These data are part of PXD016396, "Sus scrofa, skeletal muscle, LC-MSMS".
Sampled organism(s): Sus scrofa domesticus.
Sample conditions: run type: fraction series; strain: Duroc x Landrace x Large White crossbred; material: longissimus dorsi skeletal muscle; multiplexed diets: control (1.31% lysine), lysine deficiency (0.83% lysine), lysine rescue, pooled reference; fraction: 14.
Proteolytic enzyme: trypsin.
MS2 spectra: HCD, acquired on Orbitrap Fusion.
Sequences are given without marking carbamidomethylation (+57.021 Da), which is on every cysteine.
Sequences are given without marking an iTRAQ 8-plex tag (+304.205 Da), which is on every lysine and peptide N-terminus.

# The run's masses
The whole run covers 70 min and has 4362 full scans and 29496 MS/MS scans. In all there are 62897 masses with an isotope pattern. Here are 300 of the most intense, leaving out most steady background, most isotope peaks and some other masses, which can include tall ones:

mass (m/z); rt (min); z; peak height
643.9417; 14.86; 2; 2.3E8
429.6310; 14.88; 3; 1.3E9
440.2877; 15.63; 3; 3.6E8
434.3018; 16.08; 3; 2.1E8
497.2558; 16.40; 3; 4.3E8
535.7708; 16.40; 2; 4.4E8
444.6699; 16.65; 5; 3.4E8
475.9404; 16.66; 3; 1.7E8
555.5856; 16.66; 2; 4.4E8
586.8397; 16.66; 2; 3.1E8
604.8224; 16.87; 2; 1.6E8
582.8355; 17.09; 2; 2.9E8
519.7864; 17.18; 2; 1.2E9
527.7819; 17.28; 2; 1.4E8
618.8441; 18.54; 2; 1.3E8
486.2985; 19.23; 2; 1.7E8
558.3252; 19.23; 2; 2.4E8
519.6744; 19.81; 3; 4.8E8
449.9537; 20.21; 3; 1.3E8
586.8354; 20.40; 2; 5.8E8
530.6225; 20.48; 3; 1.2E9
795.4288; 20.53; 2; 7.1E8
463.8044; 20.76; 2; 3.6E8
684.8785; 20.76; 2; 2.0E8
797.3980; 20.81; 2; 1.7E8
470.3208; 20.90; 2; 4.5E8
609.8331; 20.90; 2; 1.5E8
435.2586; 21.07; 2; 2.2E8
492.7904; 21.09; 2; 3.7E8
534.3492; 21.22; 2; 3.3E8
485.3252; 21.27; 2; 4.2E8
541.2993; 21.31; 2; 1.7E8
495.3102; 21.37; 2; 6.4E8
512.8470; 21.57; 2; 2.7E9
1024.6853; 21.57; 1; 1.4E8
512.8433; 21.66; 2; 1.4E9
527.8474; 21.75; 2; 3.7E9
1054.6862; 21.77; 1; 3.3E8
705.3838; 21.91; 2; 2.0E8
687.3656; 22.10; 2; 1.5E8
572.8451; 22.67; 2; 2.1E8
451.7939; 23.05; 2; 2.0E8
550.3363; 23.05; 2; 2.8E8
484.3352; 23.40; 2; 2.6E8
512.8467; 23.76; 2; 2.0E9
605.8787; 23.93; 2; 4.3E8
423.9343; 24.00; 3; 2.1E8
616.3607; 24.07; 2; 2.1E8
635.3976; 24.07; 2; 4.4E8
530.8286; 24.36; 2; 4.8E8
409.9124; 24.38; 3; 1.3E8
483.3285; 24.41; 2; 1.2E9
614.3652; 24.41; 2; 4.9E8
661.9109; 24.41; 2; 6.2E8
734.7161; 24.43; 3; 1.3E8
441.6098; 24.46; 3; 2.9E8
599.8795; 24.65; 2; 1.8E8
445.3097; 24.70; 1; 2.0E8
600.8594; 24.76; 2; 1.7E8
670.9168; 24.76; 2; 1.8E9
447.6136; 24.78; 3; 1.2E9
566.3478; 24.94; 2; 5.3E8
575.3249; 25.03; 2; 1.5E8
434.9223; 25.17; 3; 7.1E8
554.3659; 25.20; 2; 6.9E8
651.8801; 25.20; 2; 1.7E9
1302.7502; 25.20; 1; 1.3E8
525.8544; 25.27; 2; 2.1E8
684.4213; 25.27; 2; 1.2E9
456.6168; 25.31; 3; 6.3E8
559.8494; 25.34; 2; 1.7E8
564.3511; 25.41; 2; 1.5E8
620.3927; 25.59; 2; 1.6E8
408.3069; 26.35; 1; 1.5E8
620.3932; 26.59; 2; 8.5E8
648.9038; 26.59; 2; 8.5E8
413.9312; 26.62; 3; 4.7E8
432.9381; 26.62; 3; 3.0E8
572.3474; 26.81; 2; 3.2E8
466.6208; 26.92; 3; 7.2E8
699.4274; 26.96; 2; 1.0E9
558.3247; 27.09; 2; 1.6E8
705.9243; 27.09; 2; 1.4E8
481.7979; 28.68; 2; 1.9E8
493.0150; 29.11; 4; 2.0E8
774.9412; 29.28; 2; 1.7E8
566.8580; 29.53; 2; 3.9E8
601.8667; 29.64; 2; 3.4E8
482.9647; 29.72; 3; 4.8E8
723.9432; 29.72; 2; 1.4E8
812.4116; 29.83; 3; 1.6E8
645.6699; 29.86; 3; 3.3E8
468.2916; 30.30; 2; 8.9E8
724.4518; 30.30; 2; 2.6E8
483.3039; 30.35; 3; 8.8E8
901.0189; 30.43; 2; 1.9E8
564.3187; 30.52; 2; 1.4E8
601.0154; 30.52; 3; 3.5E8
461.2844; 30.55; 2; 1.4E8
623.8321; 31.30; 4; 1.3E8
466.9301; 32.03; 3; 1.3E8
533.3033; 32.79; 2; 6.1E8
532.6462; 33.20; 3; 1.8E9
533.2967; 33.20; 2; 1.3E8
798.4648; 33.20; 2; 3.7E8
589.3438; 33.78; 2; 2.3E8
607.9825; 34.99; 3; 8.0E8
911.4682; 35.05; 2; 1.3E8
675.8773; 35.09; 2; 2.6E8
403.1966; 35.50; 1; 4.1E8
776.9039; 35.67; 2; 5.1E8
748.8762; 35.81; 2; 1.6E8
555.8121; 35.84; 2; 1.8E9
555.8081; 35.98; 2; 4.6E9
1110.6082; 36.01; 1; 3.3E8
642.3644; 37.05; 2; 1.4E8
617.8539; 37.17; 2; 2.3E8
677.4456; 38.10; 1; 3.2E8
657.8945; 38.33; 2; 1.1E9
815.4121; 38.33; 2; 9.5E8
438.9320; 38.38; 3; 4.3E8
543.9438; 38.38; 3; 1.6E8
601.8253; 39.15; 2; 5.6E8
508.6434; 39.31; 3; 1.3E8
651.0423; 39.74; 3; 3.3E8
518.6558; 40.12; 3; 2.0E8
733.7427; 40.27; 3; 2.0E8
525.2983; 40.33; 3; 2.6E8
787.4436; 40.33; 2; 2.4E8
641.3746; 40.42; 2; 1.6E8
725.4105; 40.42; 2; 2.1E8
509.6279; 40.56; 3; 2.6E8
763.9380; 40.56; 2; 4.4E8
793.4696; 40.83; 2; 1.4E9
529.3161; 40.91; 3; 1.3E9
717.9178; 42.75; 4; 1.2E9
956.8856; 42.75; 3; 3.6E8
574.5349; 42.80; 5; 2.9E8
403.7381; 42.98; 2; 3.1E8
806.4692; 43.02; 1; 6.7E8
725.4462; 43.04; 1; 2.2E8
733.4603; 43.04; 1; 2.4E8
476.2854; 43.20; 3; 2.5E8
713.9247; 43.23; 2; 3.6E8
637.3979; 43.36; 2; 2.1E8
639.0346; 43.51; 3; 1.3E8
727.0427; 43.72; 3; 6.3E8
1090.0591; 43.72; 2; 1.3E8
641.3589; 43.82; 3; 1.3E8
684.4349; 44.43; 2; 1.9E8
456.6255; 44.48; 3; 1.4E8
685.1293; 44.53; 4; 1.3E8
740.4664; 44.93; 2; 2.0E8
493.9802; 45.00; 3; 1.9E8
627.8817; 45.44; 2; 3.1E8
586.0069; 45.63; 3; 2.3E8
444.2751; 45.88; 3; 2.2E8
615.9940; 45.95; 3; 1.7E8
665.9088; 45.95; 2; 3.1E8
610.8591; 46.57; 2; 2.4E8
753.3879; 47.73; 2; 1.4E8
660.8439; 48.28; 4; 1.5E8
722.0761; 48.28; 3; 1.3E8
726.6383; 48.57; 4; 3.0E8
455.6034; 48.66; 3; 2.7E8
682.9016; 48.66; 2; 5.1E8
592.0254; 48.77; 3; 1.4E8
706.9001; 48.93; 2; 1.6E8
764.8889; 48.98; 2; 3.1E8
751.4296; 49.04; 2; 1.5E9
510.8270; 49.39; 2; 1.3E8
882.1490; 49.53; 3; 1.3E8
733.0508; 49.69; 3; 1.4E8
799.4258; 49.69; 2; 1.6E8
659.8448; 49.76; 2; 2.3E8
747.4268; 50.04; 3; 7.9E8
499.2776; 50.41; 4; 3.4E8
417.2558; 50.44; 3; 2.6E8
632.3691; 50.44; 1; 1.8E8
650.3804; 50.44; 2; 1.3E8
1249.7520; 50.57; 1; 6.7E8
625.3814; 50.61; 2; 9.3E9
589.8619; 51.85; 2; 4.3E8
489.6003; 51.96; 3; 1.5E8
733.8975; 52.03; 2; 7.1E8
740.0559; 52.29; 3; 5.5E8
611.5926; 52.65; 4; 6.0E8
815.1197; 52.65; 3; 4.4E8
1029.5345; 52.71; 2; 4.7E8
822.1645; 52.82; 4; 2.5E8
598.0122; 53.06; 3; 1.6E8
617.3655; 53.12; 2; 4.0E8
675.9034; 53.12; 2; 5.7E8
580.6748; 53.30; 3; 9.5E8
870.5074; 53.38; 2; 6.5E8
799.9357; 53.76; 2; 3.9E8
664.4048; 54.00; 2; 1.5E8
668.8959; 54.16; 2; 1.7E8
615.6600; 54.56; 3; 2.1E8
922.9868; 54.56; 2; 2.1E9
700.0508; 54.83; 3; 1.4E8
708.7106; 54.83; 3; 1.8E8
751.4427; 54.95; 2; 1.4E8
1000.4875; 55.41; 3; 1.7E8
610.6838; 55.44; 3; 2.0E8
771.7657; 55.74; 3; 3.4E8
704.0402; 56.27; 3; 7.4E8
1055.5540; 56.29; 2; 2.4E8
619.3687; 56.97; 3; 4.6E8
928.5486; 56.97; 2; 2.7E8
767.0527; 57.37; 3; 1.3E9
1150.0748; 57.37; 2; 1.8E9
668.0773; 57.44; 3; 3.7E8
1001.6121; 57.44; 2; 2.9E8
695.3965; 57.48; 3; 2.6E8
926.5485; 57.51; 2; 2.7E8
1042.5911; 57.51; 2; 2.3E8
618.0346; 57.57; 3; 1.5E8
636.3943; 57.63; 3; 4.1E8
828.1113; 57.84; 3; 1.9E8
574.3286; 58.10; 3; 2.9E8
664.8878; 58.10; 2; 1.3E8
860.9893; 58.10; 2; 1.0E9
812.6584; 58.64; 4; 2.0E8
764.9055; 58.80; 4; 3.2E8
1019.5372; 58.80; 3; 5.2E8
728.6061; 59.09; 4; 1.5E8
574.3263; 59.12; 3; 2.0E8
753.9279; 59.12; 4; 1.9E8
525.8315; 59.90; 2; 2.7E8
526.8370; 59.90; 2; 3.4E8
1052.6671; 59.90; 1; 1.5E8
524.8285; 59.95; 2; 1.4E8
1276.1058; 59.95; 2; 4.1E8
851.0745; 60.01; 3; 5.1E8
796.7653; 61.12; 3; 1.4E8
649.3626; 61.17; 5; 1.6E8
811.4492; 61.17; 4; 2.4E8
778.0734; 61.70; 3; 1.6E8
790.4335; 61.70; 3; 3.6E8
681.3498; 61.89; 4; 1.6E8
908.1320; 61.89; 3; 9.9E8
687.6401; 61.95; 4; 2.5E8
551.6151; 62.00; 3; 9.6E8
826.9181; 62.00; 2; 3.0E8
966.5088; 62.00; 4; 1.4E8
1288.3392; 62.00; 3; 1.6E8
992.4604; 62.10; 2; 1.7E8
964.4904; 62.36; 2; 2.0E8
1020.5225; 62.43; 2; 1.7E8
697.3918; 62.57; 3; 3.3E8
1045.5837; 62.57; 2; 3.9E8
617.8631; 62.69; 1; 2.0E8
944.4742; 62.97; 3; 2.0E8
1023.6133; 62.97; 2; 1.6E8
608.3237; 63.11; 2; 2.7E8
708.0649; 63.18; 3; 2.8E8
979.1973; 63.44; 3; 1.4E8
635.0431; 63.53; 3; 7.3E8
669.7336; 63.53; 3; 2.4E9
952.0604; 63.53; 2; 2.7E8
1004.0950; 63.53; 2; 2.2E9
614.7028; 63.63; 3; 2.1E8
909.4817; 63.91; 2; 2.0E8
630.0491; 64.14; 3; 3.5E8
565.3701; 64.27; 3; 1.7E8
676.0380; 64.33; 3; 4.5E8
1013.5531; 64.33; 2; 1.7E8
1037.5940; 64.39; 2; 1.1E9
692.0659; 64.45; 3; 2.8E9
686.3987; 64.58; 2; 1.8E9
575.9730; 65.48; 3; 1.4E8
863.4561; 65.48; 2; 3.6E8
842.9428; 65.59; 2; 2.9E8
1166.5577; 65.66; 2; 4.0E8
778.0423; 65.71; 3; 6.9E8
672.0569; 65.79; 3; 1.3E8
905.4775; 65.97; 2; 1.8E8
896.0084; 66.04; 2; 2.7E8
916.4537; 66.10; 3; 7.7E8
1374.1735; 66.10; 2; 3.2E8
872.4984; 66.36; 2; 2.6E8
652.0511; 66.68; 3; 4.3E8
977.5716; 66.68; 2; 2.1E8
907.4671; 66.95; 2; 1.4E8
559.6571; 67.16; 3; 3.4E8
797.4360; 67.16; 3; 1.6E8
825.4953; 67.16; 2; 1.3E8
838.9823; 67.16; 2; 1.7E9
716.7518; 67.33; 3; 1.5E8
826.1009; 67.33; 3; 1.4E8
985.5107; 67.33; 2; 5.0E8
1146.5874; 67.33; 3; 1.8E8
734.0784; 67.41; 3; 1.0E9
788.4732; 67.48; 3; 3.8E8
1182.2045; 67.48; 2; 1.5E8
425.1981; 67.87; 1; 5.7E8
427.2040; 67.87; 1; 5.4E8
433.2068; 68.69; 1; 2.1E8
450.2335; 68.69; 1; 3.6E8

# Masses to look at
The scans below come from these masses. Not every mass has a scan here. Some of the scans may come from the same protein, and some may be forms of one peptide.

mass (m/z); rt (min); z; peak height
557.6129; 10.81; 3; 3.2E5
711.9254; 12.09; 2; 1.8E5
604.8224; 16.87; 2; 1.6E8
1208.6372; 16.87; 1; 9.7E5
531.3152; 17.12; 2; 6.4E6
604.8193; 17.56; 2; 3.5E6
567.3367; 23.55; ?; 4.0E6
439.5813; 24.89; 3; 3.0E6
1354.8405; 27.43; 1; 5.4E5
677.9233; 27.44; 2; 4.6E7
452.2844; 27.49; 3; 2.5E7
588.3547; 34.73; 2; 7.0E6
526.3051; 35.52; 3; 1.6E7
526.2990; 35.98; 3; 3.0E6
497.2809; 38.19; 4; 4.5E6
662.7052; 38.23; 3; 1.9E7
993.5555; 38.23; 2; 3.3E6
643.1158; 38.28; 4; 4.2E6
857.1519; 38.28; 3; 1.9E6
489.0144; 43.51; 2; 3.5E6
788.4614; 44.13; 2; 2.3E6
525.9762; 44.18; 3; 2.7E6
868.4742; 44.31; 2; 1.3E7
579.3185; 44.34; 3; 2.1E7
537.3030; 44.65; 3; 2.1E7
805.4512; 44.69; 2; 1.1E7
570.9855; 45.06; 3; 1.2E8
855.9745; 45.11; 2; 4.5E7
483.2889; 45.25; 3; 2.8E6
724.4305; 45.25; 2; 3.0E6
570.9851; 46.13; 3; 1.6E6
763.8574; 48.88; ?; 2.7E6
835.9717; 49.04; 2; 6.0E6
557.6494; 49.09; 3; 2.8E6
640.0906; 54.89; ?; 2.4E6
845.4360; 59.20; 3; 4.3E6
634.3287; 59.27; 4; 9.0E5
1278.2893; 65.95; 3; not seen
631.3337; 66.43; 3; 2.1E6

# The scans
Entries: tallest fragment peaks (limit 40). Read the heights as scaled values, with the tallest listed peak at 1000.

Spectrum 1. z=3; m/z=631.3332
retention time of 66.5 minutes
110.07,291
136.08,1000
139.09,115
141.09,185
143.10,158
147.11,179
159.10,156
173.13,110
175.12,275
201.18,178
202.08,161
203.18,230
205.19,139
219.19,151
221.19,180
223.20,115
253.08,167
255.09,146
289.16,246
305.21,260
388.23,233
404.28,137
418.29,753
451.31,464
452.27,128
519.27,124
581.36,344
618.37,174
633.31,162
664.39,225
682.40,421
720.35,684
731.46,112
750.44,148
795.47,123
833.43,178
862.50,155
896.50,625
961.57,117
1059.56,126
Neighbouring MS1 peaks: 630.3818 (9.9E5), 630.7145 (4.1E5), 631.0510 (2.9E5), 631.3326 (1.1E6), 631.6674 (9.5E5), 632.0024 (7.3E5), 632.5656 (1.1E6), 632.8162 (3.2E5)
Possible sequences:
1. LYTVDYLSNMVGGR [firm]
From: Bleomycin hydrolase (A0A481BM67)
Peak labels:
y1	175.12
y3	289.16
y4	388.23
y5	519.27
y6	633.31
y7	720.35
y8	833.43
b1	418.29
b2	581.36
b3	682.40
b5	896.50
b6	1059.56
b3-H2O	664.39
SN internal	202.08
Y immonium	136.08

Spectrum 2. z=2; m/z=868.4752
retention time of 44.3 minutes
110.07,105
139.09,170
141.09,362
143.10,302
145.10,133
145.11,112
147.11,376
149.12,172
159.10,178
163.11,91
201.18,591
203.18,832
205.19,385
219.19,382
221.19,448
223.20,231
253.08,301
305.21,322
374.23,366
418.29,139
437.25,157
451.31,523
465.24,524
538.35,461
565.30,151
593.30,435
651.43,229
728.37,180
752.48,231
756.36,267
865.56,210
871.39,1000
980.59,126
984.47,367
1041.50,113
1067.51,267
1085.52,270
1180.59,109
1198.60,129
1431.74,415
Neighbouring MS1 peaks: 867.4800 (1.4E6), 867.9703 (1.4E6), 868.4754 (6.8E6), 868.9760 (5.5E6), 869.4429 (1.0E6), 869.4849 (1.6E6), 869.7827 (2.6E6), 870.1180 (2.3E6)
Possible sequences:
1. CQYDLTLSK [firm]
From: Titin (A0A480SN35)
Peak labels:
y1	451.31
y2	538.35
y3	651.43
y4	752.48
y5	865.56
y6	980.59
b1	465.24
b2	593.30
b3	756.36
b4	871.39
b5	984.47
b6	1085.52
b7	1198.60
b6-H2O	1067.51
b7-H2O	1180.59
a1	437.25
a2	565.30
a3	728.37

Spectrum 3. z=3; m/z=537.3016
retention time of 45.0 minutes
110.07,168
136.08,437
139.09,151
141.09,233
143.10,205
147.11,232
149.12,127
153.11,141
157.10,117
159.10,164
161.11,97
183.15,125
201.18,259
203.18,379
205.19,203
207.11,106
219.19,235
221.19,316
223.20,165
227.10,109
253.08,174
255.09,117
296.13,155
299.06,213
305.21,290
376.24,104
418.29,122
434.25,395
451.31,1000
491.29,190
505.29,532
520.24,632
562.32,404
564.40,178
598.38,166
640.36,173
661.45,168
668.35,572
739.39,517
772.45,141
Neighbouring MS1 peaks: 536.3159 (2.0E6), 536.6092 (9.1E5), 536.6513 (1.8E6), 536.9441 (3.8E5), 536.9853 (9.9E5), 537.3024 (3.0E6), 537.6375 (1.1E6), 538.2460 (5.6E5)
Possible sequences:
1. EAYAVSSFK [firm]
From: Titin (A0A480SN35)
Peak labels:
y1	451.31
y2	598.38
y4	772.45
b1	434.25
b2	505.29
b3	668.35
b4	739.39
a3	640.36
Y immonium	136.08

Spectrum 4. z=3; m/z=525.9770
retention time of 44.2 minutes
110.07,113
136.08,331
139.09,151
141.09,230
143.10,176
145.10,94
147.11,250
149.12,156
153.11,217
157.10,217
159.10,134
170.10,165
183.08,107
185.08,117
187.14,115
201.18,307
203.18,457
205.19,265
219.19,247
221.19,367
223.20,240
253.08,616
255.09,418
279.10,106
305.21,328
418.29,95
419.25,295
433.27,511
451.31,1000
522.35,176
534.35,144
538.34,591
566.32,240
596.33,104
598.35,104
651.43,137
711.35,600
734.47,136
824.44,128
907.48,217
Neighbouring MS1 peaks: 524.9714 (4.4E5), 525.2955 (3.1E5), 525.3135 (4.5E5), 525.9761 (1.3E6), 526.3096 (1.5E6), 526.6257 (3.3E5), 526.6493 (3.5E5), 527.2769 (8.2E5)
Relative to scan 2, the neutral mass is about 160.03 Da lighter. Recurring here: that scan's y1, y2 and y3. Moved by the same mass: scan 2's b2 to 433.27 (b1 here), b3 to 596.33 (b2 here), b4 to 711.35 (b3 here), b5 to 824.44 (b4 here).
Possible sequences:
1. QYDLTLSK [firm]
From: Titin (A0A480SN35)
Peak labels:
y1	451.31
y2	538.34
y3	651.43
b1	433.27
b2	596.33
b3	711.35
b4	824.44
y4-H2O	734.47
b5-H2O	907.48
Y immonium	136.08
intact tag	305.21

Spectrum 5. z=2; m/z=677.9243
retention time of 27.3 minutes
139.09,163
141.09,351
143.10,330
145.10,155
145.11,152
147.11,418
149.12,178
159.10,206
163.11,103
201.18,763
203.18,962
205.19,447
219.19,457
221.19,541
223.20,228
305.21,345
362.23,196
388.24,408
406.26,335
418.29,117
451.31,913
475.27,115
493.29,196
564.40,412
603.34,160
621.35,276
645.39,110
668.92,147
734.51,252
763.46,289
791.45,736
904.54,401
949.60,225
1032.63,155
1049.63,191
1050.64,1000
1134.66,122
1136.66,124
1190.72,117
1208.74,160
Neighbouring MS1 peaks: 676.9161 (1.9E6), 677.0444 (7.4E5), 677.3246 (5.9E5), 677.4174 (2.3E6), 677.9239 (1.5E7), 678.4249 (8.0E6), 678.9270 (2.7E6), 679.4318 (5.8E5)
Possible sequences:
1. TSQGIIK [fair]
From: Titin (A0A480SN35), if the peptide is right
Peak labels:
y1	451.31
y2	564.40
y4	734.51
y6	949.60
b1	406.26
b2	493.29
b3	621.35
b5	791.45
b6	904.54
b2-H2O	475.27
b3-H2O	603.34
a5	763.46
p-H2O++	668.92

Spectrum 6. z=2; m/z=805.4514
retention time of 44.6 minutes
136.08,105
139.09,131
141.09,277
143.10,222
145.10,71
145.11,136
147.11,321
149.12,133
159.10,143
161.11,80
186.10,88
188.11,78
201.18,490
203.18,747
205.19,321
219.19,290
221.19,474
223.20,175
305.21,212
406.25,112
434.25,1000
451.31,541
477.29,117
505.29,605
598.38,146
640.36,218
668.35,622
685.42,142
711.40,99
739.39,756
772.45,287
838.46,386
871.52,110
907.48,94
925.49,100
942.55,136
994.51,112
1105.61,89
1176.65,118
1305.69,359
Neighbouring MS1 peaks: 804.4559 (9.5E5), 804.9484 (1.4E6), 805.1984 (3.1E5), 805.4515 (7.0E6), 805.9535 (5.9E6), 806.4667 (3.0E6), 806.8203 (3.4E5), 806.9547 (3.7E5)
The same neutral mass as scan 3, in a different charge state and at about the same time. Shared peaks include scan 3's b1, b2, b3, b4, y1, y2 and y4.
Possible sequences:
1. EAYAVSSFK [firm]
From: Titin (A0A480SN35)
Peak labels:
y1	451.31
y2	598.38
y3	685.42
y4	772.45
y5	871.52
y6	942.55
y7	1105.61
y8	1176.65
b1	434.25
b2	505.29
b3	668.35
b4	739.39
b5	838.46
b6	925.49
b6-H2O	907.48
b7-H2O	994.51
a1	406.25
a2	477.29
a3	640.36
a4	711.40
Y immonium	136.08

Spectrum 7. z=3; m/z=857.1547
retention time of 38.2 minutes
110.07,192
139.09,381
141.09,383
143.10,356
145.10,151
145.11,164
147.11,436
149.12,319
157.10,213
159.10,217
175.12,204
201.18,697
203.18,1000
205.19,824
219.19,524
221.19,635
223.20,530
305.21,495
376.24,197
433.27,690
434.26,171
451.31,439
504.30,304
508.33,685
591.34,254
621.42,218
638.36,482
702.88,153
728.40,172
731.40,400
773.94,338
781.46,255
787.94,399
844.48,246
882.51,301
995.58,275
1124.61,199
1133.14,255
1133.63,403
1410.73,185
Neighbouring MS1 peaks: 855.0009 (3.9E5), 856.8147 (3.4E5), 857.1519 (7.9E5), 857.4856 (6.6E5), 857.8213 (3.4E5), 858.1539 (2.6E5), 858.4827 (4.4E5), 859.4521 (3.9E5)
Possible sequences:
1. QASHKDEGILTCIGK [firm]
From: Titin (A0A480SN35)
Peak labels:
y1	451.31
y2	508.33
y3	621.42
y4	781.46
y5	882.51
y6	995.58
b1	433.27
b2	504.30
b3	591.34
b4	728.40
b6++	638.36
b7++	702.88
b8++	731.40
b9++	787.94
b10++	844.48
H immonium	110.07

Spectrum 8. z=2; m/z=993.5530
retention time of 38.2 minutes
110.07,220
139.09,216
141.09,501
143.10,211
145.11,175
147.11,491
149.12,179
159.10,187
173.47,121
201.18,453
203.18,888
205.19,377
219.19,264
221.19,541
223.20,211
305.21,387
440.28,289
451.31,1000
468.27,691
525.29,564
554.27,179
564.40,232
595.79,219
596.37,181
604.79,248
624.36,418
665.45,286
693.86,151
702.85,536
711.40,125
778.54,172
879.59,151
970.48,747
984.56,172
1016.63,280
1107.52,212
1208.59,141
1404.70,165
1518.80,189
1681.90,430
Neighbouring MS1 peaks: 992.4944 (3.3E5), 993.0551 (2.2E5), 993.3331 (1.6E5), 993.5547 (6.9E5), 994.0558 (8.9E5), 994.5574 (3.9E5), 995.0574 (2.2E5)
Possible sequences:
1. YGVSGSDHTLTIK [firm]
From: Titin (A0A480SN35)
Peak labels:
y1	451.31
y2	564.40
y3	665.45
y4	778.54
y5	879.59
y6	1016.63
y12	1518.80
b1	468.27
b2	525.29
b3	624.36
b4	711.40
b7	970.48
b8	1107.52
b8++	554.27
b9	1208.59
b9++	604.79
b9-H2O++	595.79
b11-H2O	1404.70
b11-H2O++	702.85
a1	440.28
a3	596.37
p-H2O++	984.56
H immonium	110.07

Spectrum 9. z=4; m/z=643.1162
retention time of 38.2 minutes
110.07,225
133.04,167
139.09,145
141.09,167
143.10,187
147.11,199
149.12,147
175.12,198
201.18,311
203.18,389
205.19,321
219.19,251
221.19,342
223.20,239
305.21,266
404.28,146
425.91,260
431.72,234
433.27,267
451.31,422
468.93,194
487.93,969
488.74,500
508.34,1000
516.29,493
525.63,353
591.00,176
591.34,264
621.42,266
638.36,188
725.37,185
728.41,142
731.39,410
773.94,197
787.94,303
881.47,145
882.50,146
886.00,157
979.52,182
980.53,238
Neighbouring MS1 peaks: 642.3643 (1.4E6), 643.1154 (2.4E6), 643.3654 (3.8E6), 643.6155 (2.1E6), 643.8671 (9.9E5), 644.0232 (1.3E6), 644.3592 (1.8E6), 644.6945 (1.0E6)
The same neutral mass as scan 7, in a different charge state and at about the same time. Shared peaks include that scan's b3, b6++, b8++, b9++, y1, y2, y3 and y5.
Possible sequences:
1. QASHKDEGILTCIGK [firm]
From: Titin (A0A480SN35)
Peak labels:
y1	451.31
y2	508.34
y3	621.42
y5	882.50
b1	433.27
b3	591.34
b6++	638.36
b6+++	425.91
b7+++	468.93
b8++	731.39
b8+++	487.93
b9++	787.94
b9+++	525.63
b11-H2O++	886.00
H immonium	110.07
C(cam) immonium	133.04

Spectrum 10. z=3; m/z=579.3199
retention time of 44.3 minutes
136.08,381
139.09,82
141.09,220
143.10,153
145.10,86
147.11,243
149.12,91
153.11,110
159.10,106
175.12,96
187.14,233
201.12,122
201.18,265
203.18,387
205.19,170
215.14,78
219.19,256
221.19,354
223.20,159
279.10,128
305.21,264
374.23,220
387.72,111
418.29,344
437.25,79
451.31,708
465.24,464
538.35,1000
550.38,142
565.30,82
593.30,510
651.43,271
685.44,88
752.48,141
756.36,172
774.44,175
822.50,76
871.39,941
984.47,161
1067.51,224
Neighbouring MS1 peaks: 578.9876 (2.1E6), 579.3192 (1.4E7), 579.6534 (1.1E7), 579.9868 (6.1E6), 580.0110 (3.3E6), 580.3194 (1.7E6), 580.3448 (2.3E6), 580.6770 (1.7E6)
The same neutral mass as scan 2, in a different charge state and at about the same time. Recurring here: that scan's b2, b3, b4, b5, y1, y2, y3 and y4.
Possible sequences:
1. CQYDLTLSK [firm]
From: Titin (A0A480SN35)
Peak labels:
y1	451.31
y2	538.35
y3	651.43
y4	752.48
b1	465.24
b2	593.30
b3	756.36
b4	871.39
b5	984.47
b6-H2O	1067.51
a1	437.25
a2	565.30
YD internal	279.10
Y immonium	136.08
intact tag	305.21

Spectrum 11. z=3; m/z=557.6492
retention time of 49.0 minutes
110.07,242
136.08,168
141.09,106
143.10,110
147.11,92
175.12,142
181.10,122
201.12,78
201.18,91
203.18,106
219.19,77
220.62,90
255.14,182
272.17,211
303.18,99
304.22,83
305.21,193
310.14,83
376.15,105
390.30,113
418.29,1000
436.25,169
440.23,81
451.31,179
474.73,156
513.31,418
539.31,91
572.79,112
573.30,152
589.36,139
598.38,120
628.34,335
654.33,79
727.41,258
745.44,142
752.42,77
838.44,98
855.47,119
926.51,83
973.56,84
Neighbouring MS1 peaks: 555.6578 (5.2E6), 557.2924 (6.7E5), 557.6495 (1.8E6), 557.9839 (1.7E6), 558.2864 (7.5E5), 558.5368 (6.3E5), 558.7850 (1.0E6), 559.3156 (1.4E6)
Possible sequences:
1. LPTEAQVDLQPR [firm]
From: Taxilin beta (TXLNB, A0A8D1CRE1)
Peak labels:
y1	175.12
y2	272.17
y4	513.31
y5	628.34
y6	727.41
y7	855.47
y8	926.51
b4	745.44
y2-NH3	255.14
y7-NH3	838.44
b3-H2O	598.38

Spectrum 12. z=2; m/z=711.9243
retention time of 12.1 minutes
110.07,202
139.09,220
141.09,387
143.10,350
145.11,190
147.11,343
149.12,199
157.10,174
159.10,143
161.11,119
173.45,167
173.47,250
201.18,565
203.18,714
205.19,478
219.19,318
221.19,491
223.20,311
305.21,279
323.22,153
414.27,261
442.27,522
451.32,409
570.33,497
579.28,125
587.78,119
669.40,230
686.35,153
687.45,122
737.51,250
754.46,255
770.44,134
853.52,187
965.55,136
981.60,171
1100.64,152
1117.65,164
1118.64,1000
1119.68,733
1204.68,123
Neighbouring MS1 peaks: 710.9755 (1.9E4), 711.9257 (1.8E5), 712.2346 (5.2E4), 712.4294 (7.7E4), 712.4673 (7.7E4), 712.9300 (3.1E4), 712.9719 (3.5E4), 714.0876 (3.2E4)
Possible sequences:
1. HQVTTTK [firm]
From: Titin (A0A480SN35)
Peak labels:
y1	451.32
y4	754.46
y5	853.52
y6	981.60
b1	442.27
b2	570.33
b3	669.40
b4	770.44
a1	414.27
H immonium	110.07
intact tag	305.21

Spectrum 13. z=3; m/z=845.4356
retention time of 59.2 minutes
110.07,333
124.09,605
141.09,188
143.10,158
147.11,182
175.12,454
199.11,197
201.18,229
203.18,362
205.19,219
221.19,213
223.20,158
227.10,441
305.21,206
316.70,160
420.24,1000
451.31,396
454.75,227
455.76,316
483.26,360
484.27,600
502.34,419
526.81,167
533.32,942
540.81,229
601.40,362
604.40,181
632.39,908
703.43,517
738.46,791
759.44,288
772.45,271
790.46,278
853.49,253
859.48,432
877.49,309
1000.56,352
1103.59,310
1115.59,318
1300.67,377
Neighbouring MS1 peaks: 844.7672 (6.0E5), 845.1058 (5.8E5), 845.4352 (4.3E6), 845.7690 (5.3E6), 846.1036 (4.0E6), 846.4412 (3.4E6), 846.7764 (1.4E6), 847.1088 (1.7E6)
Possible sequences:
1. DLVASSPEMGQDFDHVTLLR [firm]
From: Spectrin beta chain (SPTB, A0A4X1UEV8)
Peak labels:
y1	175.12
y4	502.34
y5	601.40
y6	738.46
y7	853.49
y8	1000.56
y9	1115.59
y11	1300.67
b1	420.24
b2	533.32
b3	632.39
b4	703.43
b5	790.46
b6	877.49
b8	1103.59
b5-H2O	772.45
b6-H2O	859.48
a3	604.40
PE-CO internal	199.11
PE internal	227.10
H immonium	110.07

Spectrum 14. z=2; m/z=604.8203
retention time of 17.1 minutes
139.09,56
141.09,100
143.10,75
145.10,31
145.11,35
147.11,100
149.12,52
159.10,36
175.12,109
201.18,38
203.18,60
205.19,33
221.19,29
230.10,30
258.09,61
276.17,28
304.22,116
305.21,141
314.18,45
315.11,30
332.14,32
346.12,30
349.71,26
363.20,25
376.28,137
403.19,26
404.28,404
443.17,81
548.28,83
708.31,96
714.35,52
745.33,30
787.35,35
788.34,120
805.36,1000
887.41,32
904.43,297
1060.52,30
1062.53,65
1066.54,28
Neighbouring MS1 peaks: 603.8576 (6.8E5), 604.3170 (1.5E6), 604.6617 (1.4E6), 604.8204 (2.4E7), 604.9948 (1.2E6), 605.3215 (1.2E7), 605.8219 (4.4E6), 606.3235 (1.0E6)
Possible sequences:
1. VPCGQSTR [firm]
From: Titin (A0A480SN35)
Peak labels:
y1	175.12
y2	276.17
y3	363.20
y5	548.28
y6	708.31
y7	805.36
y7++	403.19
y7-H2O	787.35
y7-NH3	788.34
PC-CO internal	230.10
PC internal	258.09
PCG internal	315.11
CGQ internal	346.12
PCGQ internal	443.17

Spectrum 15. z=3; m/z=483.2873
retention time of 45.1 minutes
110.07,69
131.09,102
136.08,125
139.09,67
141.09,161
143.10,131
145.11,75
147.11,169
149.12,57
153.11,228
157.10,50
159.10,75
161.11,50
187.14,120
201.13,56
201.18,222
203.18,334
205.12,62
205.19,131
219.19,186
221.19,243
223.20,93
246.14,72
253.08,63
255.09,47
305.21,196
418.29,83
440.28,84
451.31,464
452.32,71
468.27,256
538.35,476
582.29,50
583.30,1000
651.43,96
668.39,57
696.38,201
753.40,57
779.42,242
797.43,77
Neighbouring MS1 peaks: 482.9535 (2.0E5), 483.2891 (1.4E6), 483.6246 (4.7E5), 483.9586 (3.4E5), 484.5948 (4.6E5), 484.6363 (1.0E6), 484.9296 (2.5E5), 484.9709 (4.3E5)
Against scan 4, the neutral mass is about 128.07 Da lighter. Shared peaks include scan 4's y1, y2 and y3. Moved by the same mass: that scan's b2 to 468.27 (b1 here), b3 to 583.30 (b2 here), b4 to 696.38 (b3 here).
Possible sequences:
1. YDLTLSK [firm]
From: Titin (A0A480SN35)
Peak labels:
y1	451.31
y2	538.35
y3	651.43
b1	468.27
b2	583.30
b3	696.38
b4	797.43
b4-H2O	779.42
a1	440.28
a3	668.39
Y immonium	136.08
intact tag	305.21

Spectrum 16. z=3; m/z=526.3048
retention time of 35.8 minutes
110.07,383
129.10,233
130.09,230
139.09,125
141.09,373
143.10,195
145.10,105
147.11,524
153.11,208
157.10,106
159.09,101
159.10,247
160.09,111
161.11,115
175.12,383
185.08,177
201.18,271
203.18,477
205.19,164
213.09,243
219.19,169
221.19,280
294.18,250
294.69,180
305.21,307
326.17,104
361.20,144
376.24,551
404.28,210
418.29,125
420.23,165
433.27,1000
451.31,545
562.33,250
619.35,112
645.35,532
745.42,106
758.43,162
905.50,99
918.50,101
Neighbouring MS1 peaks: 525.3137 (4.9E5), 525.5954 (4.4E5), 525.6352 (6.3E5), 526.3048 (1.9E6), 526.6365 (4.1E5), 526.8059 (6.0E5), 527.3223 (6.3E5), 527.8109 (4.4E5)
Possible sequences:
1. AWLQDAHK [firm]
From: Spectrin beta chain (SPTB, A0A4X1UEV8)
Peak labels:
y1	451.31
y2++	294.69
b1	376.24
b2	562.33
b5	918.50
H immonium	110.07
W immonium	159.09

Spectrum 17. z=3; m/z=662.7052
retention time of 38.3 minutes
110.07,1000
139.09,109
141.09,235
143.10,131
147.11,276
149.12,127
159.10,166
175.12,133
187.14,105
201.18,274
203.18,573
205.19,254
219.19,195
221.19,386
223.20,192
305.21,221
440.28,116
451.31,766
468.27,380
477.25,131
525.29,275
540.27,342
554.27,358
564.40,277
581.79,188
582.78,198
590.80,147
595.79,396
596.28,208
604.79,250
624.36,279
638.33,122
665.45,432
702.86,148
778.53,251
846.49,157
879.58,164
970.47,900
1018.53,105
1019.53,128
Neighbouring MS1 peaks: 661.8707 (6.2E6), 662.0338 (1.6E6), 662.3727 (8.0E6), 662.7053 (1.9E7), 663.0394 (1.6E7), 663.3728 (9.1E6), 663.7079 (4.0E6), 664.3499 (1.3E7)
Same neutral mass as scan 8, in a different charge state and at about the same time. Recurring here: scan 8's b7, b8++, b9++, y1, y2, y3, y4 and y5.
Possible sequences:
1. YGVSGSDHTLTIK [firm]
From: Titin (A0A480SN35)
Peak labels:
y1	451.31
y2	564.40
y3	665.45
y4	778.53
y5	879.58
b1	468.27
b2	525.29
b3	624.36
b7	970.47
b8++	554.27
b9++	604.79
b9-H2O++	595.79
b11-H2O++	702.86
a1	440.28
H immonium	110.07

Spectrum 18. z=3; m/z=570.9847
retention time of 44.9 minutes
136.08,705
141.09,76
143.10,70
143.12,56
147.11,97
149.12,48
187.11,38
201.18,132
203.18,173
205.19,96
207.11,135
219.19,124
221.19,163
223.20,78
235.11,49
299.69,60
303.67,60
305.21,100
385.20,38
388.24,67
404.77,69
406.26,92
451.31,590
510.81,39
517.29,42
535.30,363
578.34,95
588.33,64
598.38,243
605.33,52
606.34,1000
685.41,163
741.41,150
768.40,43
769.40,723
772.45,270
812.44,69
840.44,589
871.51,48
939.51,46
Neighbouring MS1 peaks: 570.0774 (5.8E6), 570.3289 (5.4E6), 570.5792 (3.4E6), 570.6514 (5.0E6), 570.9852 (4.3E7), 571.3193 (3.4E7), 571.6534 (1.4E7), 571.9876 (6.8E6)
Relative to scan 6, the neutral mass is about 101.04 Da heavier. The peaks in common include scan 6's y1, y2, y3, y4 and y5. Moved by the same mass: scan 6's b1 to 535.30 (b2 here), b2 to 606.34 (b3 here), b3 to 769.40 (b4 here), b4 to 840.44 (b5 here), b5 to 939.51 (b6 here).
Possible sequences:
1. TEAYAVSSFK [firm]
From: Titin (A0A480SN35)
Peak labels:
y1	451.31
y2	598.38
y2++	299.69
y3	685.41
y4	772.45
y5	871.51
b1	406.26
b2	535.30
b3	606.34
b4	769.40
b5	840.44
b6	939.51
b2-H2O	517.29
b3-H2O	588.33
a3	578.34
a4	741.41
a5	812.44
AY-CO internal	207.11
AY internal	235.11
Y immonium	136.08
intact tag	305.21

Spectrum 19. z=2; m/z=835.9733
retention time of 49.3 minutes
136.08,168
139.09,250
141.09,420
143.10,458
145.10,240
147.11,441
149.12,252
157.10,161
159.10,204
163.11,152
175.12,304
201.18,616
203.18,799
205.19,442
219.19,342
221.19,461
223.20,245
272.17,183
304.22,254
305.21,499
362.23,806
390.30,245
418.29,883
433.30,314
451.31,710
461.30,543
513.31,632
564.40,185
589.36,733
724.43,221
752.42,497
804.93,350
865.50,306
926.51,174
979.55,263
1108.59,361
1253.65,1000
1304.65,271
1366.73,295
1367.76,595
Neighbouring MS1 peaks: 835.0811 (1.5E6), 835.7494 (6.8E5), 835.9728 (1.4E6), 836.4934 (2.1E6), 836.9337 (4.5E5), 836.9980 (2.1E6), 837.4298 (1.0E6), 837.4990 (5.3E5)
The same neutral mass as scan 11, at another charge and at about the same time. Shared peaks include that scan's y1, y2, y4 and y8.
Possible sequences:
1. LPTEAQVDLQPR [good]
From: Taxilin beta (TXLNB, A0A8D1CRE1)
Peak labels:
y1	175.12
y2	272.17
y4	513.31
y8	926.51
y11	1253.65
b1	418.29

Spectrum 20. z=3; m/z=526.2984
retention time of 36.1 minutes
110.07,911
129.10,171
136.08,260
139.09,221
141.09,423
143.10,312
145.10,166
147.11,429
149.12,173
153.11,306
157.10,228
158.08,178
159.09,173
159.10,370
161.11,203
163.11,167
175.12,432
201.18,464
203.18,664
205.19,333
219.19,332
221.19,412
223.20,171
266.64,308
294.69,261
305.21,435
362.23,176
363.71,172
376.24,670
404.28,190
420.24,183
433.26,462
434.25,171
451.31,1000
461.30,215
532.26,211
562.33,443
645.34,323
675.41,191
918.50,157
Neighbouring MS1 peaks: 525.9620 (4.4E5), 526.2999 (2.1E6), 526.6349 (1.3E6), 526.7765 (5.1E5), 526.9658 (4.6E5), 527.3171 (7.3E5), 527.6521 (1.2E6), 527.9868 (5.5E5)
Same precursor as scan 16 and at about the same time. Shared peaks include scan 16's b1, b2, b5, y1 and y2++.
Possible sequences:
1. AWLQDAHK [good]
From: Spectrin beta chain (SPTB, A0A4X1UEV8)
Peak labels:
y1	451.31
y2++	294.69
b1	376.24
b2	562.33
b3	675.41
b5	918.50
H immonium	110.07
W immonium	159.09

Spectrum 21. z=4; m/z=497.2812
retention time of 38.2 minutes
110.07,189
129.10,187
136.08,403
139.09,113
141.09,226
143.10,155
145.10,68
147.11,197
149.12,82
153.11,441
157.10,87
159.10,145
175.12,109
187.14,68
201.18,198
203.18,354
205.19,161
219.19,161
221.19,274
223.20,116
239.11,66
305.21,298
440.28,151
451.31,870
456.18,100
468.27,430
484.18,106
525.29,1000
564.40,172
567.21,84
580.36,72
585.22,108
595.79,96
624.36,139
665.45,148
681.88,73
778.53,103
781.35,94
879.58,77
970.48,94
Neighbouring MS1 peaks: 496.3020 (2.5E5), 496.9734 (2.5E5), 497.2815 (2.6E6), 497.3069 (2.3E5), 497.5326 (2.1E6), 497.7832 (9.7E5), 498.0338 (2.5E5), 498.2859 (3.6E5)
Same neutral mass as scan 17, at another charge and at about the same time. The peaks in common include that scan's b2, b3, b7, y1, y2, y3, y4 and y5.
Possible sequences:
1. YGVSGSDHTLTIK [firm]
From: Titin (A0A480SN35)
Peak labels:
y1	451.31
y2	564.40
y3	665.45
y4	778.53
y5	879.58
y10++	681.88
b1	468.27
b2	525.29
b3	624.36
b7	970.48
b9-H2O++	595.79
a1	440.28
GV-CO internal	129.10
GV internal	157.10
HT internal	239.11
H immonium	110.07
Y immonium	136.08

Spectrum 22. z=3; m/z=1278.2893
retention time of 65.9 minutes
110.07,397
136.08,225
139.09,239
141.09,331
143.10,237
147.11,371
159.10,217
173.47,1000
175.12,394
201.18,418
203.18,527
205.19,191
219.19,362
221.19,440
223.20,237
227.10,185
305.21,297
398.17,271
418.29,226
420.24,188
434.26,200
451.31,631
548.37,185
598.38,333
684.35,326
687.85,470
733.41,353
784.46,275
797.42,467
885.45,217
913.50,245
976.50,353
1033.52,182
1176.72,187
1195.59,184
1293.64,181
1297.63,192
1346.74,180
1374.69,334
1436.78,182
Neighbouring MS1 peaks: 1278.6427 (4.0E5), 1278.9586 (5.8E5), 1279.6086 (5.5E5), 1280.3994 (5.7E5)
Possible sequences:
1. SQNVNEGQNVLFSCEISGEPSPEIEWFK [good]
From: Titin (A0A480SN35)
Peak labels:
y1	451.31
y2	598.38
y3	784.46
y4	913.50
y9	1436.78
b4	733.41
b6	976.50
b7	1033.52
b10	1374.69

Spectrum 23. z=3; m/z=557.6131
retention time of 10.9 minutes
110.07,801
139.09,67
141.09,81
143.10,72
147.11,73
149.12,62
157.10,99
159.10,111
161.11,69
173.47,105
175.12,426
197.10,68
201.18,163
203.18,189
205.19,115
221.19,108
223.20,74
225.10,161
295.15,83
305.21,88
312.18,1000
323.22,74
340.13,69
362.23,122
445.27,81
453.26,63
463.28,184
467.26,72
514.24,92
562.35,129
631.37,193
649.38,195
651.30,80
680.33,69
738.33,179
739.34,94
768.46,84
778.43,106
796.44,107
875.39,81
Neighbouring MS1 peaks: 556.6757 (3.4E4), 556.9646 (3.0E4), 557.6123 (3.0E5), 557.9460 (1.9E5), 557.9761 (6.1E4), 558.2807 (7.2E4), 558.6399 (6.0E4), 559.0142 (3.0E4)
Possible sequences:
1. GTVSFHSHSDHR [firm]
From: Cold shock domain-containing protein E1 (CSDE1, A0A8D0PLX0)
Peak labels:
y1	175.12
y2	312.18
y4	514.24
y5	651.30
y6	738.33
y7	875.39
b1	362.23
b2	463.28
b3	562.35
b4	649.38
b5	796.44
b6++	467.26
b10++	680.33
y2-NH3	295.15
b2-H2O	445.27
b4-H2O	631.37
b5-H2O	778.43
a5	768.46
HS-CO internal	197.10
HS internal	225.10
H immonium	110.07

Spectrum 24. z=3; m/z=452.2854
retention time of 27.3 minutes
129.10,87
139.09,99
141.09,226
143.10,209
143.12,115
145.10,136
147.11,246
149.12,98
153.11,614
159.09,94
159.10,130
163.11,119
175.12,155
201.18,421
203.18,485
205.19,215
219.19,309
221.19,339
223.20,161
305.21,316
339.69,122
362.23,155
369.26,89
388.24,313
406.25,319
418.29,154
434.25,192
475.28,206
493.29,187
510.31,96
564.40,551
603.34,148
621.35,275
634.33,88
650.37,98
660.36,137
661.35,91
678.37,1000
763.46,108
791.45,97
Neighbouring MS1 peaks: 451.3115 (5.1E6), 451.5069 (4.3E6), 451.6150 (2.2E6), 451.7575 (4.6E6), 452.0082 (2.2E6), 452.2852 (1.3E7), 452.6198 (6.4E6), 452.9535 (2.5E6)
Possible sequences:
1. TSQGIIK [good]
From: Titin (A0A480SN35)
Peak labels:
y2	564.40
b1	406.25
b2	493.29
b3	621.35
b4	678.37
b5	791.45
b2-H2O	475.28
b3-H2O	603.34
b4-H2O	660.36
b4-NH3	661.35
a4	650.37
a5	763.46

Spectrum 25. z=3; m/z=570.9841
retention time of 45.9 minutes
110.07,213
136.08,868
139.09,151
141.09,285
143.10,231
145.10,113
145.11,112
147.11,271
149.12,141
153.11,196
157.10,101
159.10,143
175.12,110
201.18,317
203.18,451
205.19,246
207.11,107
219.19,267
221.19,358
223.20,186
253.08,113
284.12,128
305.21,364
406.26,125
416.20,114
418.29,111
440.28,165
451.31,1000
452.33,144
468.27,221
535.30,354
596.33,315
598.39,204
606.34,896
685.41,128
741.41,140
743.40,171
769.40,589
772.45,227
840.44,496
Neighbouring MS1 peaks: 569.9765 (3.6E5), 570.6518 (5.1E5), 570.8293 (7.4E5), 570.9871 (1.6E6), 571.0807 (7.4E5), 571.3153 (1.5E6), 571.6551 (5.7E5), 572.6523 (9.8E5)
The same precursor as scan 18. The peaks in common include scan 18's b2, b3, b4, b5, y1, y2, y3 and y4.
Possible sequences:
1. TEAYAVSSFK [firm]
From: Titin (A0A480SN35)
Peak labels:
y1	451.31
y2	598.39
y3	685.41
y4	772.45
b1	406.26
b2	535.30
b3	606.34
b4	769.40
b5	840.44
a4	741.41
Y immonium	136.08
intact tag	305.21

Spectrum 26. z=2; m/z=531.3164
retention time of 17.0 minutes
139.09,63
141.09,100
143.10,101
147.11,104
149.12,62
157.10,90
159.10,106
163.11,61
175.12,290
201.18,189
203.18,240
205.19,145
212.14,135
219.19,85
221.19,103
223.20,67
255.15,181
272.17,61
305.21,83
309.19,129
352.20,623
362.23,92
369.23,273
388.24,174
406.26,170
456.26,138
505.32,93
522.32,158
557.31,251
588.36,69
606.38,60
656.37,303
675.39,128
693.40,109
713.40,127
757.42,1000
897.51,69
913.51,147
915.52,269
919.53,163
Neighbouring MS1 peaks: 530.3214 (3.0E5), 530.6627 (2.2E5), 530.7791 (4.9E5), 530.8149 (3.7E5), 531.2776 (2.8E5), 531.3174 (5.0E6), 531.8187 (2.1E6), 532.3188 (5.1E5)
Possible sequences:
1. TVTSPPR [good]
From: Titin (A0A480SN35)
Peak labels:
y1	175.12
y2	272.17
y3	369.23
y4	456.26
y5	557.31
y6	656.37
b1	406.26
b2	505.32
b3	606.38
b4	693.40
y2-NH3	255.15
y3-NH3	352.20
b3-H2O	588.36
b4-H2O	675.39
p-H2O++	522.32

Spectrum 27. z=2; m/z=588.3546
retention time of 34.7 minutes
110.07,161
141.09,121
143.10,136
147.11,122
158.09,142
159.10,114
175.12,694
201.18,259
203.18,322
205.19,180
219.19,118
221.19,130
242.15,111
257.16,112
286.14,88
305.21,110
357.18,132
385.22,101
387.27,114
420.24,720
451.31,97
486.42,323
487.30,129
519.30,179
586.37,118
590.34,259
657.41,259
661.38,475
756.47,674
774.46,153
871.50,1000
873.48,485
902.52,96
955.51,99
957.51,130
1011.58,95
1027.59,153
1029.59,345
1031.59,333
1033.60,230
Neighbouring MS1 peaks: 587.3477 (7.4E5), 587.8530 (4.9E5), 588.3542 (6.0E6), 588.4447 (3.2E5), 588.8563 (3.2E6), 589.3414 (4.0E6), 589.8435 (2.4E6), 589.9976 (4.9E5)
Possible sequences:
1. DVAAIQVR [firm]
From: Spectrin beta chain (SPTB, A0A4X1UEV8)
Peak labels:
y1	175.12
y5	586.37
y6	657.41
y7	756.47
b1	420.24
b2	519.30
b3	590.34
b4	661.38
b5	774.46
b6	902.52
y1-NH3	158.09
y2-NH3	257.16
y3-NH3	385.22
IQ internal	242.15

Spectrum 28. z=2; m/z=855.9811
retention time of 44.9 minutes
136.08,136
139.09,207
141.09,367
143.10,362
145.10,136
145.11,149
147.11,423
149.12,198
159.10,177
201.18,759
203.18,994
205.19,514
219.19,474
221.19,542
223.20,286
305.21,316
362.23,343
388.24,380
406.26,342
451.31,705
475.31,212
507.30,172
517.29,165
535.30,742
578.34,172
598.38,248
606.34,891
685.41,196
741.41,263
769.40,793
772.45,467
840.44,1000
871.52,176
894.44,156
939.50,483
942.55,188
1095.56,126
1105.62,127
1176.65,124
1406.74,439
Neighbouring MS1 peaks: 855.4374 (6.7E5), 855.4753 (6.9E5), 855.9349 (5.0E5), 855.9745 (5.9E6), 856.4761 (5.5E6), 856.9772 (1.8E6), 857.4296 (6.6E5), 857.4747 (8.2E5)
Same neutral mass as scan 18, at another charge and at about the same time. Recurring here: that scan's b4, b5, b6, y1, y2, y3, y4 and y5.
Possible sequences:
1. TEAYAVSSFK [firm]
From: Titin (A0A480SN35)
Peak labels:
y1	451.31
y2	598.38
y3	685.41
y4	772.45
y5	871.52
y6	942.55
y7	1105.62
y8	1176.65
b1	406.26
b2	535.30
b3	606.34
b4	769.40
b5	840.44
b6	939.50
b2-H2O	517.29
b8-H2O	1095.56
a2	507.30
a3	578.34
a4	741.41
Y immonium	136.08

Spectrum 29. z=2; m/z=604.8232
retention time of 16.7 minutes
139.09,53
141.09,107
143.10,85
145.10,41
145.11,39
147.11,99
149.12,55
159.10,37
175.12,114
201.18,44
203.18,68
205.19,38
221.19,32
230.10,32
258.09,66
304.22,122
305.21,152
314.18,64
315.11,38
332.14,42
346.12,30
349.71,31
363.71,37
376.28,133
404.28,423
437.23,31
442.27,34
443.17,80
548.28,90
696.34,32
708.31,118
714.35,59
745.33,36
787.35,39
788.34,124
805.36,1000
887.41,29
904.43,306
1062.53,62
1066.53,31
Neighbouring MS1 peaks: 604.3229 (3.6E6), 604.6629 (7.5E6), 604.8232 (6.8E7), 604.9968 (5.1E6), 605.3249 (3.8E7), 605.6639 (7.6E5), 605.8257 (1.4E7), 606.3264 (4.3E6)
Same precursor as scan 14 and at about the same time. Recurring here: scan 14's y1, y5, y6 and y7.
Possible sequences:
1. VPCGQSTR [firm]
From: Titin (A0A480SN35)
Peak labels:
y1	175.12
y5	548.28
y6	708.31
y7	805.36
y7-H2O	787.35
y7-NH3	788.34
PC-CO internal	230.10
PC internal	258.09
PCG internal	315.11
CGQ internal	346.12
PCGQ internal	443.17

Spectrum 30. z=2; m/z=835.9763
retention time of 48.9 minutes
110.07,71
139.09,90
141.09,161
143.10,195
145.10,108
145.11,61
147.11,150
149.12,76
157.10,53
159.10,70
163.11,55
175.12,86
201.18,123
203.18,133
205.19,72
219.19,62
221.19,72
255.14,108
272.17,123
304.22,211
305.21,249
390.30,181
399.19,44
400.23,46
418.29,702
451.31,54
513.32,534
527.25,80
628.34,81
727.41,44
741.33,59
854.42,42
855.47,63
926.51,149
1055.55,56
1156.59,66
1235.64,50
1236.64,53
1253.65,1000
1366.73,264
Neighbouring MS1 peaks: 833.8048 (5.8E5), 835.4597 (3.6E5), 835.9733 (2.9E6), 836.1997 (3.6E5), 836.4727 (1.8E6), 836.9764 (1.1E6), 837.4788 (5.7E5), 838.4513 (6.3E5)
The same precursor as scan 19 and at about the same time. Recurring here: scan 19's b1, y1, y2, y4, y8 and y11.
Possible sequences:
1. LPTEAQVDLQPR [good]
From: Taxilin beta (TXLNB, A0A8D1CRE1)
Peak labels:
y1	175.12
y2	272.17
y3	400.23
y4	513.32
y5	628.34
y6	727.41
y7	855.47
y8	926.51
y9	1055.55
y10	1156.59
y11	1253.65
b1	418.29
y2-NH3	255.14
y11-H2O	1235.64
y11-NH3	1236.64
a1	390.30
PTEA internal	399.19
PTEAQ internal	527.25

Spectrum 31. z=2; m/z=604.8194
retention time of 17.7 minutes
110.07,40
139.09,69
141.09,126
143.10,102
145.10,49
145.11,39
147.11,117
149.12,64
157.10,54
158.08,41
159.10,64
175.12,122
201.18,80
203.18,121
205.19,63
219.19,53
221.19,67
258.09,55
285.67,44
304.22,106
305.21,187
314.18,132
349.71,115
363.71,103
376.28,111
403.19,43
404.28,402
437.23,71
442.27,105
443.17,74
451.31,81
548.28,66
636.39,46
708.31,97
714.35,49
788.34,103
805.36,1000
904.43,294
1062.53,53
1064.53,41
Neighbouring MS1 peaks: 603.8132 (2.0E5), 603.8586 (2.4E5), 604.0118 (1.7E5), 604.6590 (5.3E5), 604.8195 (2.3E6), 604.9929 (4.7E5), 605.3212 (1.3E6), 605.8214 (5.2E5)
The same precursor as scan 14. The peaks in common include that scan's y1, y5, y6, y7 and y7++.
Possible sequences:
1. VPCGQSTR [tentative]
From: Titin (A0A480SN35), if the peptide is right
Peak labels:
y1	175.12
y5	548.28
y6	708.31
y7	805.36
y7++	403.19
b1	404.28
y7-NH3	788.34
a1	376.28
PC internal	258.09
PCGQ internal	443.17

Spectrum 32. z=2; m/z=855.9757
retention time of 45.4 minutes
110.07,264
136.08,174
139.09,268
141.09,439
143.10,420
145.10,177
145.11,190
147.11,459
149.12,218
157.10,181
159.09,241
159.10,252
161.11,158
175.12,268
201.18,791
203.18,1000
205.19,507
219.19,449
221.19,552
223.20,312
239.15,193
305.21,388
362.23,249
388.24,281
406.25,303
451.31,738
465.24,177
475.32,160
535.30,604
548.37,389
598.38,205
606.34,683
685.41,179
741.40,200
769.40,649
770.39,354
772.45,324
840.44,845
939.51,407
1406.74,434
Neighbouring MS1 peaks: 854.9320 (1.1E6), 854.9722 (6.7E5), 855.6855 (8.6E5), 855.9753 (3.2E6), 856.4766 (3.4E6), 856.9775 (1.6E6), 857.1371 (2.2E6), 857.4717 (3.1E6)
The same neutral mass as scan 18, at another charge and at about the same time. Shared peaks include that scan's b3, b4, b5, b6, y1, y2, y3 and y4.
Possible sequences:
1. TEAYAVSSFK [firm]
From: Titin (A0A480SN35)
Peak labels:
y1	451.31
y2	598.38
y3	685.41
y4	772.45
b1	406.25
b2	535.30
b3	606.34
b4	769.40
b5	840.44
b6	939.51
a4	741.40
Y immonium	136.08

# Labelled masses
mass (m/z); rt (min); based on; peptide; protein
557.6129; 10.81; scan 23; GTVSFHSHSDHR; CSDE1
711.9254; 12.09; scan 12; HQVTTTK; Titin (A0A480SN35)
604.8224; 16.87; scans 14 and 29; VPCGQSTR; Titin (A0A480SN35)
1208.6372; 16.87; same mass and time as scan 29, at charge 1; VPCGQSTR; Titin (A0A480SN35)
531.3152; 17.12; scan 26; TVTSPPR; Titin (A0A480SN35)
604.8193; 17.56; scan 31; VPCGQSTR (uncertain); Titin (A0A480SN35), if the peptide is right
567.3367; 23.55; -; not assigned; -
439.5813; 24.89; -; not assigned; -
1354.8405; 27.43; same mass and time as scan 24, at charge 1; TSQGIIK; Titin (A0A480SN35)
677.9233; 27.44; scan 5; TSQGIIK (uncertain); Titin (A0A480SN35), if the peptide is right
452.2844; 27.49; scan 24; TSQGIIK; Titin (A0A480SN35)
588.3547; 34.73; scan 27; DVAAIQVR; SPTB
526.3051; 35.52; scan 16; AWLQDAHK; SPTB
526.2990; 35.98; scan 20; AWLQDAHK; SPTB
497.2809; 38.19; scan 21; YGVSGSDHTLTIK; Titin (A0A480SN35)
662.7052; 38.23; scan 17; YGVSGSDHTLTIK; Titin (A0A480SN35)
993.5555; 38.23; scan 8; YGVSGSDHTLTIK; Titin (A0A480SN35)
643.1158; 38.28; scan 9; QASHKDEGILTCIGK; Titin (A0A480SN35)
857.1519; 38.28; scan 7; QASHKDEGILTCIGK; Titin (A0A480SN35)
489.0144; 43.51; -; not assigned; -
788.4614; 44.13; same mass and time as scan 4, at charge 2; QYDLTLSK; Titin (A0A480SN35)
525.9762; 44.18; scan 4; QYDLTLSK; Titin (A0A480SN35)
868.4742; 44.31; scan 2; CQYDLTLSK; Titin (A0A480SN35)
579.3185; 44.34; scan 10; CQYDLTLSK; Titin (A0A480SN35)
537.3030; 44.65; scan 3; EAYAVSSFK; Titin (A0A480SN35)
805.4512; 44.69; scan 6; EAYAVSSFK; Titin (A0A480SN35)
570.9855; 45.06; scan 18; TEAYAVSSFK; Titin (A0A480SN35)
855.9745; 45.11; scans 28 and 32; TEAYAVSSFK; Titin (A0A480SN35)
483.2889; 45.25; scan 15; YDLTLSK; Titin (A0A480SN35)
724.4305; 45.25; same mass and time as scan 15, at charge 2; YDLTLSK; Titin (A0A480SN35)
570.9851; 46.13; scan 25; TEAYAVSSFK; Titin (A0A480SN35)
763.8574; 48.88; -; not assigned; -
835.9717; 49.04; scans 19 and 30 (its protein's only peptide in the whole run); LPTEAQVDLQPR; TXLNB (rests on one peptide)
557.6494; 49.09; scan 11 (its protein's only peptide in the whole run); LPTEAQVDLQPR; TXLNB (rests on one peptide)
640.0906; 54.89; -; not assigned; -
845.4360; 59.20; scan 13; DLVASSPEMGQDFDHVTLLR; SPTB
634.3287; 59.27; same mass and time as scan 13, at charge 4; DLVASSPEMGQDFDHVTLLR; SPTB
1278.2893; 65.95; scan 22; SQNVNEGQNVLFSCEISGEPSPEIEWFK; Titin (A0A480SN35)
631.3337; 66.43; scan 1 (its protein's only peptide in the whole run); LYTVDYLSNMVGGR; Bleomycin hydrolase (A0A481BM67) (rests on one peptide)

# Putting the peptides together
- Scans 2, 3, 4, 6, 7, 8, 9, 10, 12, 14, 15, 17, 18, 21, 22, 24, 25, 26, 28, 29 and 32: 12 peptides of Titin (A0A480SN35). These scans cover residues 27160-27167, 27266-27275, 27382-27388, 27434-27440, 27875-27918 and 27932-27959 of its 28113 residues. Scans 5 and 31 may belong here too.
- Scans 13, 16, 20 and 27: 3 peptides of Spectrin beta chain (SPTB, A0A4X1UEV8). These scans cover residues 861-868, 1107-1114 and 1814-1833 of its 2434 residues.